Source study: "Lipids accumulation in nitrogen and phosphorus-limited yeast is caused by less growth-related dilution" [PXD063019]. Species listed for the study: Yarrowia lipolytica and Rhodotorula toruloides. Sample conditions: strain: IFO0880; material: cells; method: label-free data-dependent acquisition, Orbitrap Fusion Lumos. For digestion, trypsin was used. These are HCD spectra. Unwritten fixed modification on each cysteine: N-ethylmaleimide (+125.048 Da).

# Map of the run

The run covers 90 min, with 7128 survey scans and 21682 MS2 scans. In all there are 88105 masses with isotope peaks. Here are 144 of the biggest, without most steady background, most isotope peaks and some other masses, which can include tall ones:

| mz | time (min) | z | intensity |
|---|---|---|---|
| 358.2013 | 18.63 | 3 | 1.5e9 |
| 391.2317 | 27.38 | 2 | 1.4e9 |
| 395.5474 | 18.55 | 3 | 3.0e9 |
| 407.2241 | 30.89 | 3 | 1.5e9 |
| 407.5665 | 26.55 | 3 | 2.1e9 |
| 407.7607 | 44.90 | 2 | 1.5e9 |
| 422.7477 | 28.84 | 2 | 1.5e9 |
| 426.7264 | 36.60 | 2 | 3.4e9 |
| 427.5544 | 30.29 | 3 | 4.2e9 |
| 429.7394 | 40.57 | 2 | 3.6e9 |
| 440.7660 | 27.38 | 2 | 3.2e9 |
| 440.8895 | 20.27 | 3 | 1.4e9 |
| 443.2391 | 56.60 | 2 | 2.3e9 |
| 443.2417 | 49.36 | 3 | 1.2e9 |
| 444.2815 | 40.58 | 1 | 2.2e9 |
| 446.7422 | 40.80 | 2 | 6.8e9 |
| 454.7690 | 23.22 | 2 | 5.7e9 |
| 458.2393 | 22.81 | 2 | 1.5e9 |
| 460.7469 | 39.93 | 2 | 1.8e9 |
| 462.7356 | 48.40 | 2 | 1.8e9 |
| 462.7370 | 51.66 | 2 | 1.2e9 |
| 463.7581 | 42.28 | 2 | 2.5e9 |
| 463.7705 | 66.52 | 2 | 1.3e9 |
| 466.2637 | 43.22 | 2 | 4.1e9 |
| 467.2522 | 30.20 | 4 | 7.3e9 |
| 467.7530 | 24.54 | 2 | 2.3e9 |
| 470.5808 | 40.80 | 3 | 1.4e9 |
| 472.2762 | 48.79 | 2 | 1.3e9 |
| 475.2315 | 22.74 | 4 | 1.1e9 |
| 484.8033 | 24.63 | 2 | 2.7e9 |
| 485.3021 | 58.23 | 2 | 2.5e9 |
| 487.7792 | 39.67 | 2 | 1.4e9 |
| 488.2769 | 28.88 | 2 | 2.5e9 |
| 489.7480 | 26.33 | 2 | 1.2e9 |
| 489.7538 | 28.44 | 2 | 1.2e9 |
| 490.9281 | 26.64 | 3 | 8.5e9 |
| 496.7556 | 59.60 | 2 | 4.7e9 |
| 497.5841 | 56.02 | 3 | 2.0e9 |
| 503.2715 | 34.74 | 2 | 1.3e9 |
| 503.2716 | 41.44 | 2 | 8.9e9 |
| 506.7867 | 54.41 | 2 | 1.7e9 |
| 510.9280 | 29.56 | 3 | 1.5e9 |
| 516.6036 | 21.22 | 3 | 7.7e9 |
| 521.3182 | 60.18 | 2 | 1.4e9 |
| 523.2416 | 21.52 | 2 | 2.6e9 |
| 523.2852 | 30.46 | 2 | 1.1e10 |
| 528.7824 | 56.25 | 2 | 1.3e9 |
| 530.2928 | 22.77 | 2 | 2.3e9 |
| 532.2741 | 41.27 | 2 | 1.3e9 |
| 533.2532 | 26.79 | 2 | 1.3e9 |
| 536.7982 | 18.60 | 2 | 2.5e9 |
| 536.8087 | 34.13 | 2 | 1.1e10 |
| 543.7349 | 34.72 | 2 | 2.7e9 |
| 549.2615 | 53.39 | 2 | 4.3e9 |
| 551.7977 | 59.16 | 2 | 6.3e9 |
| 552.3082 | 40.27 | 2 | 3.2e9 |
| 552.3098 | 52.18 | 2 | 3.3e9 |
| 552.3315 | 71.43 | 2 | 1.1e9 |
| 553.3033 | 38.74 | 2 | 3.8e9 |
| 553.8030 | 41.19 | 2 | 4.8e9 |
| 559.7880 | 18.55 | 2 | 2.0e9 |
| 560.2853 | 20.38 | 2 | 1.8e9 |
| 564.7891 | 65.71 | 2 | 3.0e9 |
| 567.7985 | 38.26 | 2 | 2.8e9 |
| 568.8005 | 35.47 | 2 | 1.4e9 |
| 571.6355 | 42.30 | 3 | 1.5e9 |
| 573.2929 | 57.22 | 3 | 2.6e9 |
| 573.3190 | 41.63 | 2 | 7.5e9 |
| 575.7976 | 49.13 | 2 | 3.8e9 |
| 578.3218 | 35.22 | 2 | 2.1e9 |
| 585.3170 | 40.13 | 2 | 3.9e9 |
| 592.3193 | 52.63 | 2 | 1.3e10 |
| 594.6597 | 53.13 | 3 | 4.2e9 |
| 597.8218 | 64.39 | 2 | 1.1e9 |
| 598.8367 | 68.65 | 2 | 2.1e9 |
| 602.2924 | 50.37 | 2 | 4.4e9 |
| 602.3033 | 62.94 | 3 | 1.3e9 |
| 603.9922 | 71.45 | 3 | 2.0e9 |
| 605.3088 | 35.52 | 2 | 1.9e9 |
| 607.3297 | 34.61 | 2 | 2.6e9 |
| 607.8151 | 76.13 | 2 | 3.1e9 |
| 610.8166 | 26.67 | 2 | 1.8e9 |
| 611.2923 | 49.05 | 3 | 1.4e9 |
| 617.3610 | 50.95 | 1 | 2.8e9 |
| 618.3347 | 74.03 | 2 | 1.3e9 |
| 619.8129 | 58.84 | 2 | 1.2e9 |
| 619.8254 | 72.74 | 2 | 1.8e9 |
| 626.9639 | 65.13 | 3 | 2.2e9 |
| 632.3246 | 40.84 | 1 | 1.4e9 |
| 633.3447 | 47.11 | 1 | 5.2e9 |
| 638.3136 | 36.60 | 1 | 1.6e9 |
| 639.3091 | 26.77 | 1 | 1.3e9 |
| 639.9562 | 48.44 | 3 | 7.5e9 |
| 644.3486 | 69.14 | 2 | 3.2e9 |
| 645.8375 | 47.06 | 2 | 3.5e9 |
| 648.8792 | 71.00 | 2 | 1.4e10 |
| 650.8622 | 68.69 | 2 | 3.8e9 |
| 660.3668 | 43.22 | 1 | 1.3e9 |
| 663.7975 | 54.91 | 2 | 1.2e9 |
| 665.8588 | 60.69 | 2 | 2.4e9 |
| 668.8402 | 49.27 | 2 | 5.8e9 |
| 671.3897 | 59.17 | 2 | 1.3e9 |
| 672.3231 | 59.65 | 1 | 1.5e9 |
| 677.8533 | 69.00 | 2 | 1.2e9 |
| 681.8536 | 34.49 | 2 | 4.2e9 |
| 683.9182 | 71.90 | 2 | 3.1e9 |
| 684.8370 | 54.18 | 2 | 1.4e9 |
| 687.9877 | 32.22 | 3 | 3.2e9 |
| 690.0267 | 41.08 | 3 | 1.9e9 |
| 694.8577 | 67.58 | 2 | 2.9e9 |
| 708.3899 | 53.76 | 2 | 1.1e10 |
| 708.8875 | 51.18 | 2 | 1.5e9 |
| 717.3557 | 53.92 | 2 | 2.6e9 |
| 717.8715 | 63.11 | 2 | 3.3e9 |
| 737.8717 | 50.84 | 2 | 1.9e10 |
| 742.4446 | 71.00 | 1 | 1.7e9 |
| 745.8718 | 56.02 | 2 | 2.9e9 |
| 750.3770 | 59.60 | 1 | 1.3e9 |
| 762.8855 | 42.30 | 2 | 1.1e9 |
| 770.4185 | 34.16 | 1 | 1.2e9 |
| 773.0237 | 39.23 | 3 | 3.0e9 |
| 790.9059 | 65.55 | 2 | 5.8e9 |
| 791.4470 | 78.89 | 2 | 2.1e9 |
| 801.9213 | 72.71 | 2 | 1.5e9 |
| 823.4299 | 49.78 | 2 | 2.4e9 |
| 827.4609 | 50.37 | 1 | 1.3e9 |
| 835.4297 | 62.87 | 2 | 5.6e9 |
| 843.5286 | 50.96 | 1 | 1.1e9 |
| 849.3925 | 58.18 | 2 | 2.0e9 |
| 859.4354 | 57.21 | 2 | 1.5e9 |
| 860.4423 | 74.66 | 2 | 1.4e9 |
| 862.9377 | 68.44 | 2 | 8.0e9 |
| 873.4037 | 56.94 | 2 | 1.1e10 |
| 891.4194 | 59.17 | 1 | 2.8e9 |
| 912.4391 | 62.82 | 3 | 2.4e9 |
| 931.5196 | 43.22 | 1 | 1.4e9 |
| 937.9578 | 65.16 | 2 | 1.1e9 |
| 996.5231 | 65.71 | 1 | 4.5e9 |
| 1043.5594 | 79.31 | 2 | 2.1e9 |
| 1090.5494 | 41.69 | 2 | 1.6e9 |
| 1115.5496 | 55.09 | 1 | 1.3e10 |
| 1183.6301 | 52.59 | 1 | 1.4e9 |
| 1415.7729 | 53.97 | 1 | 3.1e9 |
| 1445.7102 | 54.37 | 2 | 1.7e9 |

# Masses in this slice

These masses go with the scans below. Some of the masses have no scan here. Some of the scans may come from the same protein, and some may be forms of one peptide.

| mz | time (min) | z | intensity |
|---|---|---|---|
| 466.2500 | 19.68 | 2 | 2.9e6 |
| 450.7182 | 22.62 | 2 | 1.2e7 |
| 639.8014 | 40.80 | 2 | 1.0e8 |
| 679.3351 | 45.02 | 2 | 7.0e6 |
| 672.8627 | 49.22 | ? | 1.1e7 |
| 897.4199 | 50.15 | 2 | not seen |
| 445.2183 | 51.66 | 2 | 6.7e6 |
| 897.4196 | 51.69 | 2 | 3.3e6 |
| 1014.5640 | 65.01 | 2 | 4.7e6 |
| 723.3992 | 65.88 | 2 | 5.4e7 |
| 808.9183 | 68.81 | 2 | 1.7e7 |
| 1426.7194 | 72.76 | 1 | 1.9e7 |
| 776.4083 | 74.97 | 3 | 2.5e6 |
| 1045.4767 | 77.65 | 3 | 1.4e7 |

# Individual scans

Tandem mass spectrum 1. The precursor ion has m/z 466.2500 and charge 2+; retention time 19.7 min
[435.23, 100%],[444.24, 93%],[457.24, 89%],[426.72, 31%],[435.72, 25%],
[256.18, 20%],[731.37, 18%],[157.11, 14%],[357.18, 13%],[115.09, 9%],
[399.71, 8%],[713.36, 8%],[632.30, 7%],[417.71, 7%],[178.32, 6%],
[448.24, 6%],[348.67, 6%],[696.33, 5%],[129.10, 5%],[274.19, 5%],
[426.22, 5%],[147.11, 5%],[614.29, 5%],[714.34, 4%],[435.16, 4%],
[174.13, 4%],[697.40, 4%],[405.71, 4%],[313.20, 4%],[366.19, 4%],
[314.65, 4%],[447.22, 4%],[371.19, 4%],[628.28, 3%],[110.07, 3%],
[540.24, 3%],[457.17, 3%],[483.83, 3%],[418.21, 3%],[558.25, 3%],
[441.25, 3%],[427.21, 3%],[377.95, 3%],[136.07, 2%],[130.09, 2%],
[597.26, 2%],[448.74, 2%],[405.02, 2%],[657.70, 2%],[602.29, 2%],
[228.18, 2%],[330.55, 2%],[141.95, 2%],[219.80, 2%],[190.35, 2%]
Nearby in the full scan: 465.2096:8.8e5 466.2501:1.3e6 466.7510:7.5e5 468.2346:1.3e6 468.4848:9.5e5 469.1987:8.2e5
Best hit: no confident match

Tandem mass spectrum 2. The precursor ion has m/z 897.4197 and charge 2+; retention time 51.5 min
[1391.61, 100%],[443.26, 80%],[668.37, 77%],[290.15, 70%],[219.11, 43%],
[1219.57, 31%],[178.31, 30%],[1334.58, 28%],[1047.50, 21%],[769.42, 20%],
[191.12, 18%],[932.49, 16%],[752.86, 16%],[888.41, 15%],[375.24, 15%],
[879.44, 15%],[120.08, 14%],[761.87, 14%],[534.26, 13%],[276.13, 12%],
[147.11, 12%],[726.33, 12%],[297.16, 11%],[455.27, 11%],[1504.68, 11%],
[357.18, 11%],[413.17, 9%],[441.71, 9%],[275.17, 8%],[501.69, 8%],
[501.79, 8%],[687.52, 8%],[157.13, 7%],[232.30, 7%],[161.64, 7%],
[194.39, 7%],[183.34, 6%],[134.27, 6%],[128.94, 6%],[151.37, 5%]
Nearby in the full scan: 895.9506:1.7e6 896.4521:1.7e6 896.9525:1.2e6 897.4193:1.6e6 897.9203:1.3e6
Best hit: FAALGDGDDYTPQPAQK
Reliability: 99%
Protein: BY PROTMAP: gi|472583004|gb|EMS20666.1| Hyaluronan/mRNA-binding protein [Rhodosporidium toruloides NP11] gi|647396661|emb|CDR39100.1| RHTO0S04e01288g1_1 [Rhodosporidium toruloides] (FGENESH: predicted gene_9.307, A0A0K3CKW4)
Assignments: y13 1391.61, y4 443.26, y6 668.37, b3 290.15, b2 219.11, y11 1219.57, y12 1334.58, y9 1047.50, y7 769.42, a2 191.12, y8 932.49, y14++ 752.86, precursor-H2O++ 888.41, immonium F 120.08, y1 147.11, int(QPA) 297.16, y14 1504.68, y2 275.17

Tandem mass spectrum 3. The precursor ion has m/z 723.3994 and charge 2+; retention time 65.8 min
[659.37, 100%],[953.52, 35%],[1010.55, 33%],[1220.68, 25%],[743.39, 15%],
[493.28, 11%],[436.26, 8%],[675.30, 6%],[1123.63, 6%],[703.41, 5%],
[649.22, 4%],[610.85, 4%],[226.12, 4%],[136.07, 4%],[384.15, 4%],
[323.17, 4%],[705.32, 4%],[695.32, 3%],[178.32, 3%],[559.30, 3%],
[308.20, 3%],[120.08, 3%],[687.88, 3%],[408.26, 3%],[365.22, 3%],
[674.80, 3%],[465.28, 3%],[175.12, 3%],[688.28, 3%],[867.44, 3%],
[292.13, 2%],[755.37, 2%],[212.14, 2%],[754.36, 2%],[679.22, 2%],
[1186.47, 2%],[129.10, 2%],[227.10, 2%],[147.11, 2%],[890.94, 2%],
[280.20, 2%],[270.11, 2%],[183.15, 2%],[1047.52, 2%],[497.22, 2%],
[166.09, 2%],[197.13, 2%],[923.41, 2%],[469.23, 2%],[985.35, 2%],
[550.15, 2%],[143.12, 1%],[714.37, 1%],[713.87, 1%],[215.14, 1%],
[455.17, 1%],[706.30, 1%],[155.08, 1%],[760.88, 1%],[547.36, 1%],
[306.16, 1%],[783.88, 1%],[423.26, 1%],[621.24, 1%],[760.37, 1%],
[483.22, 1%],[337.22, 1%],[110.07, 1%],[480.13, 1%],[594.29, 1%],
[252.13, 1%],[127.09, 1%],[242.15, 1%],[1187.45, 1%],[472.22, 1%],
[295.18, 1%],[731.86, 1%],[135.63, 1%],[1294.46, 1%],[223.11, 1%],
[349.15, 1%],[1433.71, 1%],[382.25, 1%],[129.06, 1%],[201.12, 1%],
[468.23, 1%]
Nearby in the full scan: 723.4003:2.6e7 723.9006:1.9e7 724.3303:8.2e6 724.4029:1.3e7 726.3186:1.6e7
Best hit: AGPPIGPLPSPGVMR
Reliability: 99%
Protein: DUF974-domain-containing protein (FGENESH: predicted gene_4.192, A0A0K3CDD3)
Assignments: y13++ 659.37, y9 953.52, y10 1010.55, y12 1220.68, y7 743.39, b6 493.28, b5 436.26, y11 1123.63, b8 703.41, y12++ 610.85, b3 226.12, b4 323.17, y5 559.30, int(PPI) 308.20, y14++ 687.88, a5 408.26, int(GPPI) 365.22, a6 465.28, y1 175.12, int(GP) 155.08, y2 306.16, int(GPP) 252.13, int(GP-CO) 127.09, a4 295.18, b2 129.06

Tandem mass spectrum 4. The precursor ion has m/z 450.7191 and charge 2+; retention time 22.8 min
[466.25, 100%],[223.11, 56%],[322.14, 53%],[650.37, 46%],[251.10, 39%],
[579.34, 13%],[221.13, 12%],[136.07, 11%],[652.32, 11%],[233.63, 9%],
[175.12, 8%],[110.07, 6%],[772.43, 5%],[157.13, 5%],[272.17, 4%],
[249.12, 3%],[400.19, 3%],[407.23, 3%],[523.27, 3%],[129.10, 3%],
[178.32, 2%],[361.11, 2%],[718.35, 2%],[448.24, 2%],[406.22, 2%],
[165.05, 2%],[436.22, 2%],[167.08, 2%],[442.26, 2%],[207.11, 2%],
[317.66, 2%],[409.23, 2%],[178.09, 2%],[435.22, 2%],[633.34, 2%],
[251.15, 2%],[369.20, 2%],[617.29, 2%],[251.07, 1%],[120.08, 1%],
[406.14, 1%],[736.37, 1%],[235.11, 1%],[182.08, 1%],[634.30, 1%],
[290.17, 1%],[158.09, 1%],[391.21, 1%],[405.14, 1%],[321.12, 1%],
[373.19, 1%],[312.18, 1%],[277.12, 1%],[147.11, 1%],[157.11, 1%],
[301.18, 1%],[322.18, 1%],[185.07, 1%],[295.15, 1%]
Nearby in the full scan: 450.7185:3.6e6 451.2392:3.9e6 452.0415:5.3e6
Best hit: TFQDPHR
Reliability: 60%
Protein: a variant or close relative of BY PROTMAP: gi|472582498|gb|EMS20184.1| B-block binding subunit of TFIIIC family protein [Rhodosporidium toruloides NP11] gi|647402374|emb|CDR48628.1| RHTO0S19e01068g1_1 [Rhodosporidium toruloides] (FGENESH: predicted gene_13.186, A0A0K3CPW1), if the peptide is right
Assignments: a2 221.13, y5 652.32, y1 175.12, immonium H 110.07, b2 249.12, y6++ 400.19, y5-H2O++ 317.66, y3 409.23, immonium F 120.08, y5-H2O 634.30, y1-NH3 158.09, y2 312.18, y1-H2O 157.11, y2-NH3 295.15
Probably mixed in: SYAIPGHR, charge 2, m/z 450.74; its peaks: b2 251.10, b3 322.14, y3 369.20, y4 466.25, y5 579.34, y6 650.37

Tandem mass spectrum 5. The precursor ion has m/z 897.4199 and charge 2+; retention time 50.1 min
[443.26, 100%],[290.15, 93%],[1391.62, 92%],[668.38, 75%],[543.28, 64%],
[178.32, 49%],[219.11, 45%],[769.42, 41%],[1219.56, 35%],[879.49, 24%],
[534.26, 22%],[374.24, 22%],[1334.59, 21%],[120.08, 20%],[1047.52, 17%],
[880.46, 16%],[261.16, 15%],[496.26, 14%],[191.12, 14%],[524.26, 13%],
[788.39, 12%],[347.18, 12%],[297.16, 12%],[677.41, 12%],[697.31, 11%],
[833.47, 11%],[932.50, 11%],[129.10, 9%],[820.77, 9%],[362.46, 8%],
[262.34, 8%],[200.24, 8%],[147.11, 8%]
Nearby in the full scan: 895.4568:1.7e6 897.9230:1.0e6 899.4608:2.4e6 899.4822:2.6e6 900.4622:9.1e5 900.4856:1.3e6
Same precursor as scan 2. The peaks in common include scan 2's y4, y6, y7, y8, y9, y11, y12 and y13.
Best hit: FAALGDGDDYTPQPAQK
Reliability: 99%
Protein: BY PROTMAP: gi|472583004|gb|EMS20666.1| Hyaluronan/mRNA-binding protein [Rhodosporidium toruloides NP11] gi|647396661|emb|CDR39100.1| RHTO0S04e01288g1_1 [Rhodosporidium toruloides] (FGENESH: predicted gene_9.307, A0A0K3CKW4)
Assignments: y4 443.26, b3 290.15, y13 1391.62, y6 668.38, b2 219.11, y7 769.42, y11 1219.56, y12 1334.59, immonium F 120.08, y9 1047.52, a2 191.12, y9++ 524.26, int(QPA) 297.16, y8 932.50, y1-H2O 129.10, y1 147.11

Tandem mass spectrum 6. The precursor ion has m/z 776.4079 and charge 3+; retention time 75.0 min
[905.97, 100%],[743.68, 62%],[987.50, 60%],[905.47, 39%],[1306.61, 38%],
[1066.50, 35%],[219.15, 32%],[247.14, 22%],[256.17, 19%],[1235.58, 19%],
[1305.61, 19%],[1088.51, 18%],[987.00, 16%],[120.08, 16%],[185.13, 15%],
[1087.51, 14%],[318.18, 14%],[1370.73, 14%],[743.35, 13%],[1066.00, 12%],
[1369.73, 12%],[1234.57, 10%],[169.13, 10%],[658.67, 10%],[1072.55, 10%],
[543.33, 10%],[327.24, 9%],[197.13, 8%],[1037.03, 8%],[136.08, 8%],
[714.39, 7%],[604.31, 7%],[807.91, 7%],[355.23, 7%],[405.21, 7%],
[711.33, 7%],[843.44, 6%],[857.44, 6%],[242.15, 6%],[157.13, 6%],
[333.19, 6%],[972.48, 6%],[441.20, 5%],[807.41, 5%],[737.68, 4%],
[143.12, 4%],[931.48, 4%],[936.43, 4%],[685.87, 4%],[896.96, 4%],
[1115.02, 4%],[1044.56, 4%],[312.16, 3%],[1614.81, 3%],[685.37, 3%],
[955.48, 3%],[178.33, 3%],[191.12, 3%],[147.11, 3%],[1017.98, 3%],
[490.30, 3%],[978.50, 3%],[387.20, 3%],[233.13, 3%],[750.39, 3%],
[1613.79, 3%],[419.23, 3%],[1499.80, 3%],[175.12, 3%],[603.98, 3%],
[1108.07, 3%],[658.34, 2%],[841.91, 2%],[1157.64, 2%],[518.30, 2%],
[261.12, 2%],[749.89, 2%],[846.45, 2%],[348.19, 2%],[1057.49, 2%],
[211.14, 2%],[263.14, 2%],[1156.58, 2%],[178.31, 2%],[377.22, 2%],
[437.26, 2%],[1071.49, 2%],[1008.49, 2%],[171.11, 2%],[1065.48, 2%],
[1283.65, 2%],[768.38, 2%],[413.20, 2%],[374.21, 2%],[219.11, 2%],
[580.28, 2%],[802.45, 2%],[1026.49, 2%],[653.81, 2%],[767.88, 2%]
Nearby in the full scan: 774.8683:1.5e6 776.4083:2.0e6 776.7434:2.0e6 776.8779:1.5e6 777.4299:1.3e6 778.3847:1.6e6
Best hit: IAAVYPVDEPDLLEEEAGLRK
Reliability: 99%
Protein: RHTO0S02e01574g1_1 (RHTO0S_02e01574g, A0A061ANV7)
Assignments: y16++ 905.47, b3 256.17, y17++ 987.00, b2 185.13, y12 13C 1370.73, y12 1369.73, a4 327.24, immonium Y 136.08, y14++ 13C 807.91, b4 355.23, a2 157.13, y14++ 807.41, y8 931.48, y12++ 13C 685.87, y16-NH3++ 896.96, y9 1044.56, y14 13C 1614.81, y12++ 685.37, y1 147.11, a5 490.30, y17-NH3++ 978.50, y13++ 13C 750.39, y14 1613.79, y10 1157.64, b5 518.30, y13++ 749.89, b12 1283.65, y7 802.45
Probably mixed in: FVAFDEEGNPLWK, charge 2, m/z 776.38; its peaks: b2 247.14, b3 318.18, y2 333.19, y4 543.33, b5 580.28, y6 714.39, y7 843.44, y8 972.48, y9 1087.51, y10 1234.57, y11 1305.61

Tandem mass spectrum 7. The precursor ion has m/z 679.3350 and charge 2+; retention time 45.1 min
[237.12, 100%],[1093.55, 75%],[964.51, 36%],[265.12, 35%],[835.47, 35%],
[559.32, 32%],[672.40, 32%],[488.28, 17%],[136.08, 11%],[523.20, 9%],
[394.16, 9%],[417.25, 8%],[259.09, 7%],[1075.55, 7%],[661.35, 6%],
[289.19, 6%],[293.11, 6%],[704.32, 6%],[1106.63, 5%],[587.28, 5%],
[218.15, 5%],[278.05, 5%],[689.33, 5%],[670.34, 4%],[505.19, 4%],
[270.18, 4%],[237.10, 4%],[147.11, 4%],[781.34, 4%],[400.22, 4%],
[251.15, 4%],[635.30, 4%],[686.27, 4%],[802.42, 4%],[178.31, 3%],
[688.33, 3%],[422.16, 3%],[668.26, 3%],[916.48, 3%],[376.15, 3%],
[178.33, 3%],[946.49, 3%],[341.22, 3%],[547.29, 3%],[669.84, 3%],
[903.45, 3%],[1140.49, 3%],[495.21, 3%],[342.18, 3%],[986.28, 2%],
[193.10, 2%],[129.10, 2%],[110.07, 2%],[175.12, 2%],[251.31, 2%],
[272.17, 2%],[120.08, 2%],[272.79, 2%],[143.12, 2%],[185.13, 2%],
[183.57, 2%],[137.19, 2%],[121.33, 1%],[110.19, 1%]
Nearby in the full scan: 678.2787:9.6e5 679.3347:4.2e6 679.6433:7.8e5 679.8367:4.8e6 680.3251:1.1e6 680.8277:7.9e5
Best hit: TYEEYLAAQAAK
Reliability: 99%
Protein: BY PROTMAP: gi|472583004|gb|EMS20666.1| Hyaluronan/mRNA-binding protein [Rhodosporidium toruloides NP11] gi|647396661|emb|CDR39100.1| RHTO0S04e01288g1_1 [Rhodosporidium toruloides] (FGENESH: predicted gene_9.307, A0A0K3CKW4)
Assignments: a2 237.12, y10 1093.55, y9 964.51, b2 265.12, y8 835.47, y6 559.32, y7 672.40, y5 488.28, immonium Y 136.08, b4 523.20, b3 394.16, y4 417.25, int(EE) 259.09, y10-H2O 1075.55, y3 289.19, int(YE) 293.11, y2 218.15, precursor-H2O++ 670.34, b4-H2O 505.19, y1 147.11, b6-H2O 781.34, y4-NH3 400.22, b5 686.27, int(YEE) 422.16, b5-H2O 668.26, b3-H2O 376.15, y9-H2O 946.49, a4 495.21, int(AAQA) 342.18, y1-H2O 129.10, int(LA) 185.13

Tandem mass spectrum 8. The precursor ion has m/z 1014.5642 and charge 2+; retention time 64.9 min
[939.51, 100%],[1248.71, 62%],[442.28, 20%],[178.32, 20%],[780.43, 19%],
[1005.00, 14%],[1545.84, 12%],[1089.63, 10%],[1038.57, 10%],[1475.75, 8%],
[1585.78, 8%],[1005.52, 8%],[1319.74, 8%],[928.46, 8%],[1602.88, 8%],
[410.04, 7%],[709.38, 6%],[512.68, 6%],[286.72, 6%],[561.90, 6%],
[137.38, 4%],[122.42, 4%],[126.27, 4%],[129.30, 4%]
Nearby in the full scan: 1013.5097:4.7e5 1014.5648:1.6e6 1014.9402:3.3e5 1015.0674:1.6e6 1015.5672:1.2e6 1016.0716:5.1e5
Best hit: ILQAGPEAPIVPPGASQGLGR
Reliability: 90%
Protein: DUF974-domain-containing protein (FGENESH: predicted gene_4.192, A0A0K3CDD3)
Assignments: y10 939.51, y13 1248.71, b8 780.43, y16 1545.84, b11 1089.63, y11 1038.57, y14 1319.74, y17 1602.88, b7 709.38

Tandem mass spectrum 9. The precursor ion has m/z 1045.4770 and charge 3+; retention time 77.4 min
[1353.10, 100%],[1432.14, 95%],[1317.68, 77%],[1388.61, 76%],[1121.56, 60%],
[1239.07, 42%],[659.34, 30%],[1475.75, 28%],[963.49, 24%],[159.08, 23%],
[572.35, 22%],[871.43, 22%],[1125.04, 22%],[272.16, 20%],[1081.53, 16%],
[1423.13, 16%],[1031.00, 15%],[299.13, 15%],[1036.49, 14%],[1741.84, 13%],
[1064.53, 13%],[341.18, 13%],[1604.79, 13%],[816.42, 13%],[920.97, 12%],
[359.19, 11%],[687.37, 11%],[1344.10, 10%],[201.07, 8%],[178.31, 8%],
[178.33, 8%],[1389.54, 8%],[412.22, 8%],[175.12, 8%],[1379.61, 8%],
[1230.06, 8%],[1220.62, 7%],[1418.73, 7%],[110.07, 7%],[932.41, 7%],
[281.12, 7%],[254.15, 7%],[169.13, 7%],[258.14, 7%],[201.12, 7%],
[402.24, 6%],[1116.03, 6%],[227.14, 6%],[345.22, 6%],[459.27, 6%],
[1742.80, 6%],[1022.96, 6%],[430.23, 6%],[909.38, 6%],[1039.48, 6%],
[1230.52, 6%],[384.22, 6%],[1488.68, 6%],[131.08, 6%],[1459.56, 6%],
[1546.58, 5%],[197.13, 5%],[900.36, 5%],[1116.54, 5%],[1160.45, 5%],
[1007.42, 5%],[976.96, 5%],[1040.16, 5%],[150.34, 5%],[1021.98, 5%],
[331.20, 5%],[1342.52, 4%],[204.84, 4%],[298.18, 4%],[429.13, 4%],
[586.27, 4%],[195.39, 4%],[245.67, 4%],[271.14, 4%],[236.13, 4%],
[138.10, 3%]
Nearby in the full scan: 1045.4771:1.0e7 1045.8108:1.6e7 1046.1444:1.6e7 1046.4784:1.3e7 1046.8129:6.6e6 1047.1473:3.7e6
Best hit: TGLSACCSTGYVHEGTPVGTFEDINGIR
Reliability: 99%
Protein: Alpha/Beta hydrolase fold (FGENESH: predicted gene_15.184, A0A0K3CQQ8)
Assignments: y23++ 1353.10, y25++ 1432.14, y12 1317.68, y24++ 1388.61, y10 1121.56, y22++ 1239.07, y12++ 659.34, y14 1475.75, y8 963.49, b2 159.08, y5 572.35, y16++ 871.43, y21++ 1125.04, b3 272.16, y20++ 1081.53, y25-H2O++ 1423.13, y19++ 1031.00, y16 1741.84, y9 1064.53, b4-H2O 341.18, y15 1604.79, y7 816.42, y17++ 920.97, b4 359.19, y6 687.37, y23-H2O++ 1344.10, b5-H2O 412.22, y1 175.12, y24-H2O++ 1379.61, y22-H2O++ 1230.06, y11 1220.62, y13 1418.73, immonium H 110.07, b3-H2O 254.15, int(GLS) 258.14, int(LS) 201.12, a5 402.24, y21-H2O++ 1116.03, y3 345.22, y4 459.27, b5 430.23, b16++ 909.38, precursor-H2O+++ 1039.48, y26++ 1488.68, a2 131.08, b16-H2O++ 900.36, y21-NH3++ 1116.54, a4 331.20, int(TPV) 298.18

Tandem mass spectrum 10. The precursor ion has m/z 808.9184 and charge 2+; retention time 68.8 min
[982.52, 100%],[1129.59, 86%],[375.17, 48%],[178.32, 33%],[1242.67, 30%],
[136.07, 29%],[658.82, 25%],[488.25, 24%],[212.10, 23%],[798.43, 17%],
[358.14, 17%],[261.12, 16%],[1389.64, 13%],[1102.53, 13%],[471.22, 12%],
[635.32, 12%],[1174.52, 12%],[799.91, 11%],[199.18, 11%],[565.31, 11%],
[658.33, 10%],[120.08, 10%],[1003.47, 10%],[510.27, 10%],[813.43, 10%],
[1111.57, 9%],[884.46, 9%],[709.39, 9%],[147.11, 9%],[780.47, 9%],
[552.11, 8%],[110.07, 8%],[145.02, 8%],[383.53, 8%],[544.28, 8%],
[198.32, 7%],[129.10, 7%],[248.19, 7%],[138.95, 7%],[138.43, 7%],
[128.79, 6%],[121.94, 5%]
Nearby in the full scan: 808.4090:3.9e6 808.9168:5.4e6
Best hit: NPYIFPSPETNPLK
Reliability: 90%
Protein: BY PROTMAP: gi|472584788|gb|EMS22363.1| UDP-glucose:glycoprotein glucosyltransferase [Rhodosporidium toruloides NP11] gi|647401077|emb|CDR47046.1| RHTO0S13e05138g1_1 [Rhodosporidium toruloides] (FGENESH: predicted gene_18.98, A0A0K3CW64)
Assignments: y9 982.52, y10 1129.59, b3 375.17, y11 1242.67, immonium Y 136.07, b4 488.25, b2 212.10, y7 798.43, b3-NH3 358.14, int(PY) 261.12, b4-NH3 471.22, b5 635.32, precursor-H2O++ 799.91, immonium F 120.08, y10-H2O 1111.57, y1 147.11, y1-H2O 129.10

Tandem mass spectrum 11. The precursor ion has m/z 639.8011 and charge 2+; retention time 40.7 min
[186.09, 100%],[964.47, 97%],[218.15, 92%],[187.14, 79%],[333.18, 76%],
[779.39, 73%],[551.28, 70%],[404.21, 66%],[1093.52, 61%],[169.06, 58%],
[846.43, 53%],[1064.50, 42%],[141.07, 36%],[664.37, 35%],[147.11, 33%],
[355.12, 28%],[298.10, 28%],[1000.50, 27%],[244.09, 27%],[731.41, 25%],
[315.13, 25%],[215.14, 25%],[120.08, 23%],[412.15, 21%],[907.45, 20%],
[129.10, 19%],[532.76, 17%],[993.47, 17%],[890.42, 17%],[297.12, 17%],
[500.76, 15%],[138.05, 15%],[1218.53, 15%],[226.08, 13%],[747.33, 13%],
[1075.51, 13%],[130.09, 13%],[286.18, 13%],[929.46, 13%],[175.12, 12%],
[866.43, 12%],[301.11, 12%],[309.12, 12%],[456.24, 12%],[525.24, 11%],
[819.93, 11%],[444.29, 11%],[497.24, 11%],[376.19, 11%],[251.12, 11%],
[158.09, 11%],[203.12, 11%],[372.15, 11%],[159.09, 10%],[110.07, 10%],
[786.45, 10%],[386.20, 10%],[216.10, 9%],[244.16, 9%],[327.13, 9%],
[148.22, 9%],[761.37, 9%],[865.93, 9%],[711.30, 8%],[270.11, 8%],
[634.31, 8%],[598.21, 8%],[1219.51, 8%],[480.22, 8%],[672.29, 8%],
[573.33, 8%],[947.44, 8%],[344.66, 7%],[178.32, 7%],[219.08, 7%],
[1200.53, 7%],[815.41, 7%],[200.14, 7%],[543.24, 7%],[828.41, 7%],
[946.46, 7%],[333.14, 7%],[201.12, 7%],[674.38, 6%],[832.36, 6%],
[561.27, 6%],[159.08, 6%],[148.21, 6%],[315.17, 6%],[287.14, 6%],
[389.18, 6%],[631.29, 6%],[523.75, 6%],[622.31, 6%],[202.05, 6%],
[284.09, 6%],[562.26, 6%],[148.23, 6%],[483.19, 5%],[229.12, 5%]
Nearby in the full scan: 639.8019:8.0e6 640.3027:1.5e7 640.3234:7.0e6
Best hit: ANEGEDLFANAK
Reliability: 90%
Protein: BY PROTMAP: gi|472583004|gb|EMS20666.1| Hyaluronan/mRNA-binding protein [Rhodosporidium toruloides NP11] gi|647396661|emb|CDR39100.1| RHTO0S04e01288g1_1 [Rhodosporidium toruloides] (FGENESH: predicted gene_9.307, A0A0K3CKW4) (or a close relative)
Assignments: b2 186.09, y9 964.47, y2 218.15, y10 1093.52, b2-NH3 169.06, y1 147.11, b4-NH3 355.12, b3-NH3 298.10, b3 315.13, immonium F 120.08, y8 907.45, y1-H2O 129.10, y8-NH3 890.42, b3-H2O 297.12, y10-H2O 1075.51, y1-NH3 130.09, int(NEG) 301.11, int(DLF) 376.19, a2 158.09, b4 372.15, y4-NH3 386.20, b7-H2O 711.30, b6-H2O 598.21, y9-NH3 947.44, y2-H2O 200.14, y9-H2O 946.46, y2-NH3 201.12, y3-NH3 315.17, a3 287.14, precursor-NH3++ 631.29

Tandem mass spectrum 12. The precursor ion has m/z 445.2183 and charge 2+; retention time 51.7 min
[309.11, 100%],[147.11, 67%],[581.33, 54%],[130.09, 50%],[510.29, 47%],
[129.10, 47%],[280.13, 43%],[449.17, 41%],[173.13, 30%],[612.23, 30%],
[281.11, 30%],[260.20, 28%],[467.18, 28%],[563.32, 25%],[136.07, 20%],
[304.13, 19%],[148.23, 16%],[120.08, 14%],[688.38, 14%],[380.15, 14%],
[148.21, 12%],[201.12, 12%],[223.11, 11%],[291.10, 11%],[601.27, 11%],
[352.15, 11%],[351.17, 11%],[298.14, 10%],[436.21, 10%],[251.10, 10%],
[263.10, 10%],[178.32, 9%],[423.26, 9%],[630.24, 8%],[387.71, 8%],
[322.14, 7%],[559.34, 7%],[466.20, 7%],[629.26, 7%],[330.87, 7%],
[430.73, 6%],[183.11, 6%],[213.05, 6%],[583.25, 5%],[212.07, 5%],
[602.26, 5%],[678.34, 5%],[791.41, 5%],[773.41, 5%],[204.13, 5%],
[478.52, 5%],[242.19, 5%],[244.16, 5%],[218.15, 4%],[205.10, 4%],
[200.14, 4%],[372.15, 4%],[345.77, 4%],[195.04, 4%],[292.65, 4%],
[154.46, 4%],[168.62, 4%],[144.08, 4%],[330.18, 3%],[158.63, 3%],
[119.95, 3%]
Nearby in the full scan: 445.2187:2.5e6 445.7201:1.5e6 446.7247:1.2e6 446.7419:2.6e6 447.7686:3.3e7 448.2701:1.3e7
Best hit: ESYSYLK
Reliability: 85%
Protein: DUF803 domain membrane protein (FGENESH: predicted gene_10.272, A0A0K3CIT2)
Assignments: y1 147.11, y1-NH3 130.09, y4 510.29, y1-H2O 129.10, b4-H2O 449.17, b5-H2O 612.23, y2 260.20, b4 467.18, immonium Y 136.07, b3 380.15, a3 352.15, precursor-H2O++ 436.21, y3 423.26, b5 630.24, y2-H2O 242.19

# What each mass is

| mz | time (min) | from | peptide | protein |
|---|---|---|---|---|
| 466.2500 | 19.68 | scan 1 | unlabelled | - |
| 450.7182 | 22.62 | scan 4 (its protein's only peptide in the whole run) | TFQDPHR (uncertain) | a variant or close relative of BY PROTMAP: gi|472582498|gb|EMS20184.1| B-block binding subunit of TFIIIC family protein [Rhodosporidium toruloides NP11] gi|647402374|emb|CDR48628.1| RHTO0S19e01068g1_1 [Rhodosporidium toruloides] (A0A0K3CPW1), if the peptide is right (rests on one peptide) |
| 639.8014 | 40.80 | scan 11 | ANEGEDLFANAK | BY PROTMAP: gi|472583004|gb|EMS20666.1| Hyaluronan/mRNA-binding protein [Rhodosporidium toruloides NP11] gi|647396661|emb|CDR39100.1| RHTO0S04e01288g1_1 [Rhodosporidium toruloides] (A0A0K3CKW4) (or a close relative) |
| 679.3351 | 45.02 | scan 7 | TYEEYLAAQAAK | BY PROTMAP: gi|472583004|gb|EMS20666.1| Hyaluronan/mRNA-binding protein [Rhodosporidium toruloides NP11] gi|647396661|emb|CDR39100.1| RHTO0S04e01288g1_1 [Rhodosporidium toruloides] (A0A0K3CKW4) |
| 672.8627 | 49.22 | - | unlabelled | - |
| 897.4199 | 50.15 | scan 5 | FAALGDGDDYTPQPAQK | BY PROTMAP: gi|472583004|gb|EMS20666.1| Hyaluronan/mRNA-binding protein [Rhodosporidium toruloides NP11] gi|647396661|emb|CDR39100.1| RHTO0S04e01288g1_1 [Rhodosporidium toruloides] (A0A0K3CKW4) |
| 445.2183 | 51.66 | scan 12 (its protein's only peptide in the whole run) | ESYSYLK | DUF803 domain membrane protein (A0A0K3CIT2) (rests on one peptide) |
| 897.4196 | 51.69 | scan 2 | FAALGDGDDYTPQPAQK | BY PROTMAP: gi|472583004|gb|EMS20666.1| Hyaluronan/mRNA-binding protein [Rhodosporidium toruloides NP11] gi|647396661|emb|CDR39100.1| RHTO0S04e01288g1_1 [Rhodosporidium toruloides] (A0A0K3CKW4) |
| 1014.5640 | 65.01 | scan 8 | ILQAGPEAPIVPPGASQGLGR | DUF974-domain-containing protein (A0A0K3CDD3) |
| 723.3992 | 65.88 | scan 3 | AGPPIGPLPSPGVMR | DUF974-domain-containing protein (A0A0K3CDD3) |
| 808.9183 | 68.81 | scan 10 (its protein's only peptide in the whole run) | NPYIFPSPETNPLK | BY PROTMAP: gi|472584788|gb|EMS22363.1| UDP-glucose:glycoprotein glucosyltransferase [Rhodosporidium toruloides NP11] gi|647401077|emb|CDR47046.1| RHTO0S13e05138g1_1 [Rhodosporidium toruloides] (A0A0K3CW64) (rests on one peptide) |
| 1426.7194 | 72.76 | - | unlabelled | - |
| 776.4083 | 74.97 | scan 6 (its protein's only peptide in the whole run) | IAAVYPVDEPDLLEEEAGLRK | RHTO0S02e01574g1_1 (A0A061ANV7) (rests on one peptide) |
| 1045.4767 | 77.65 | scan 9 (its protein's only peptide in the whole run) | TGLSACCSTGYVHEGTPVGTFEDINGIR | Alpha/Beta hydrolase fold (A0A0K3CQQ8) (rests on one peptide) |

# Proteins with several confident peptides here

- Scans 2, 5, 7 and 11: 3 peptides of BY PROTMAP: gi|472583004|gb|EMS20666.1| Hyaluronan/mRNA-binding protein [Rhodosporidium toruloides NP11] gi|647396661|emb|CDR39100.1| RHTO0S04e01288g1_1 [Rhodosporidium toruloides] (FGENESH: predicted gene_9.307, A0A0K3CKW4). These scans cover residues 9-25, 189-200 and 213-224 of its 326 residues. 1 of the peptides could also come from a close relative.
- Scans 3 and 8: 2 peptides of DUF974-domain-containing protein (FGENESH: predicted gene_4.192, A0A0K3CDD3). These scans cover residues 266-286 and 523-537 of its 621 residues.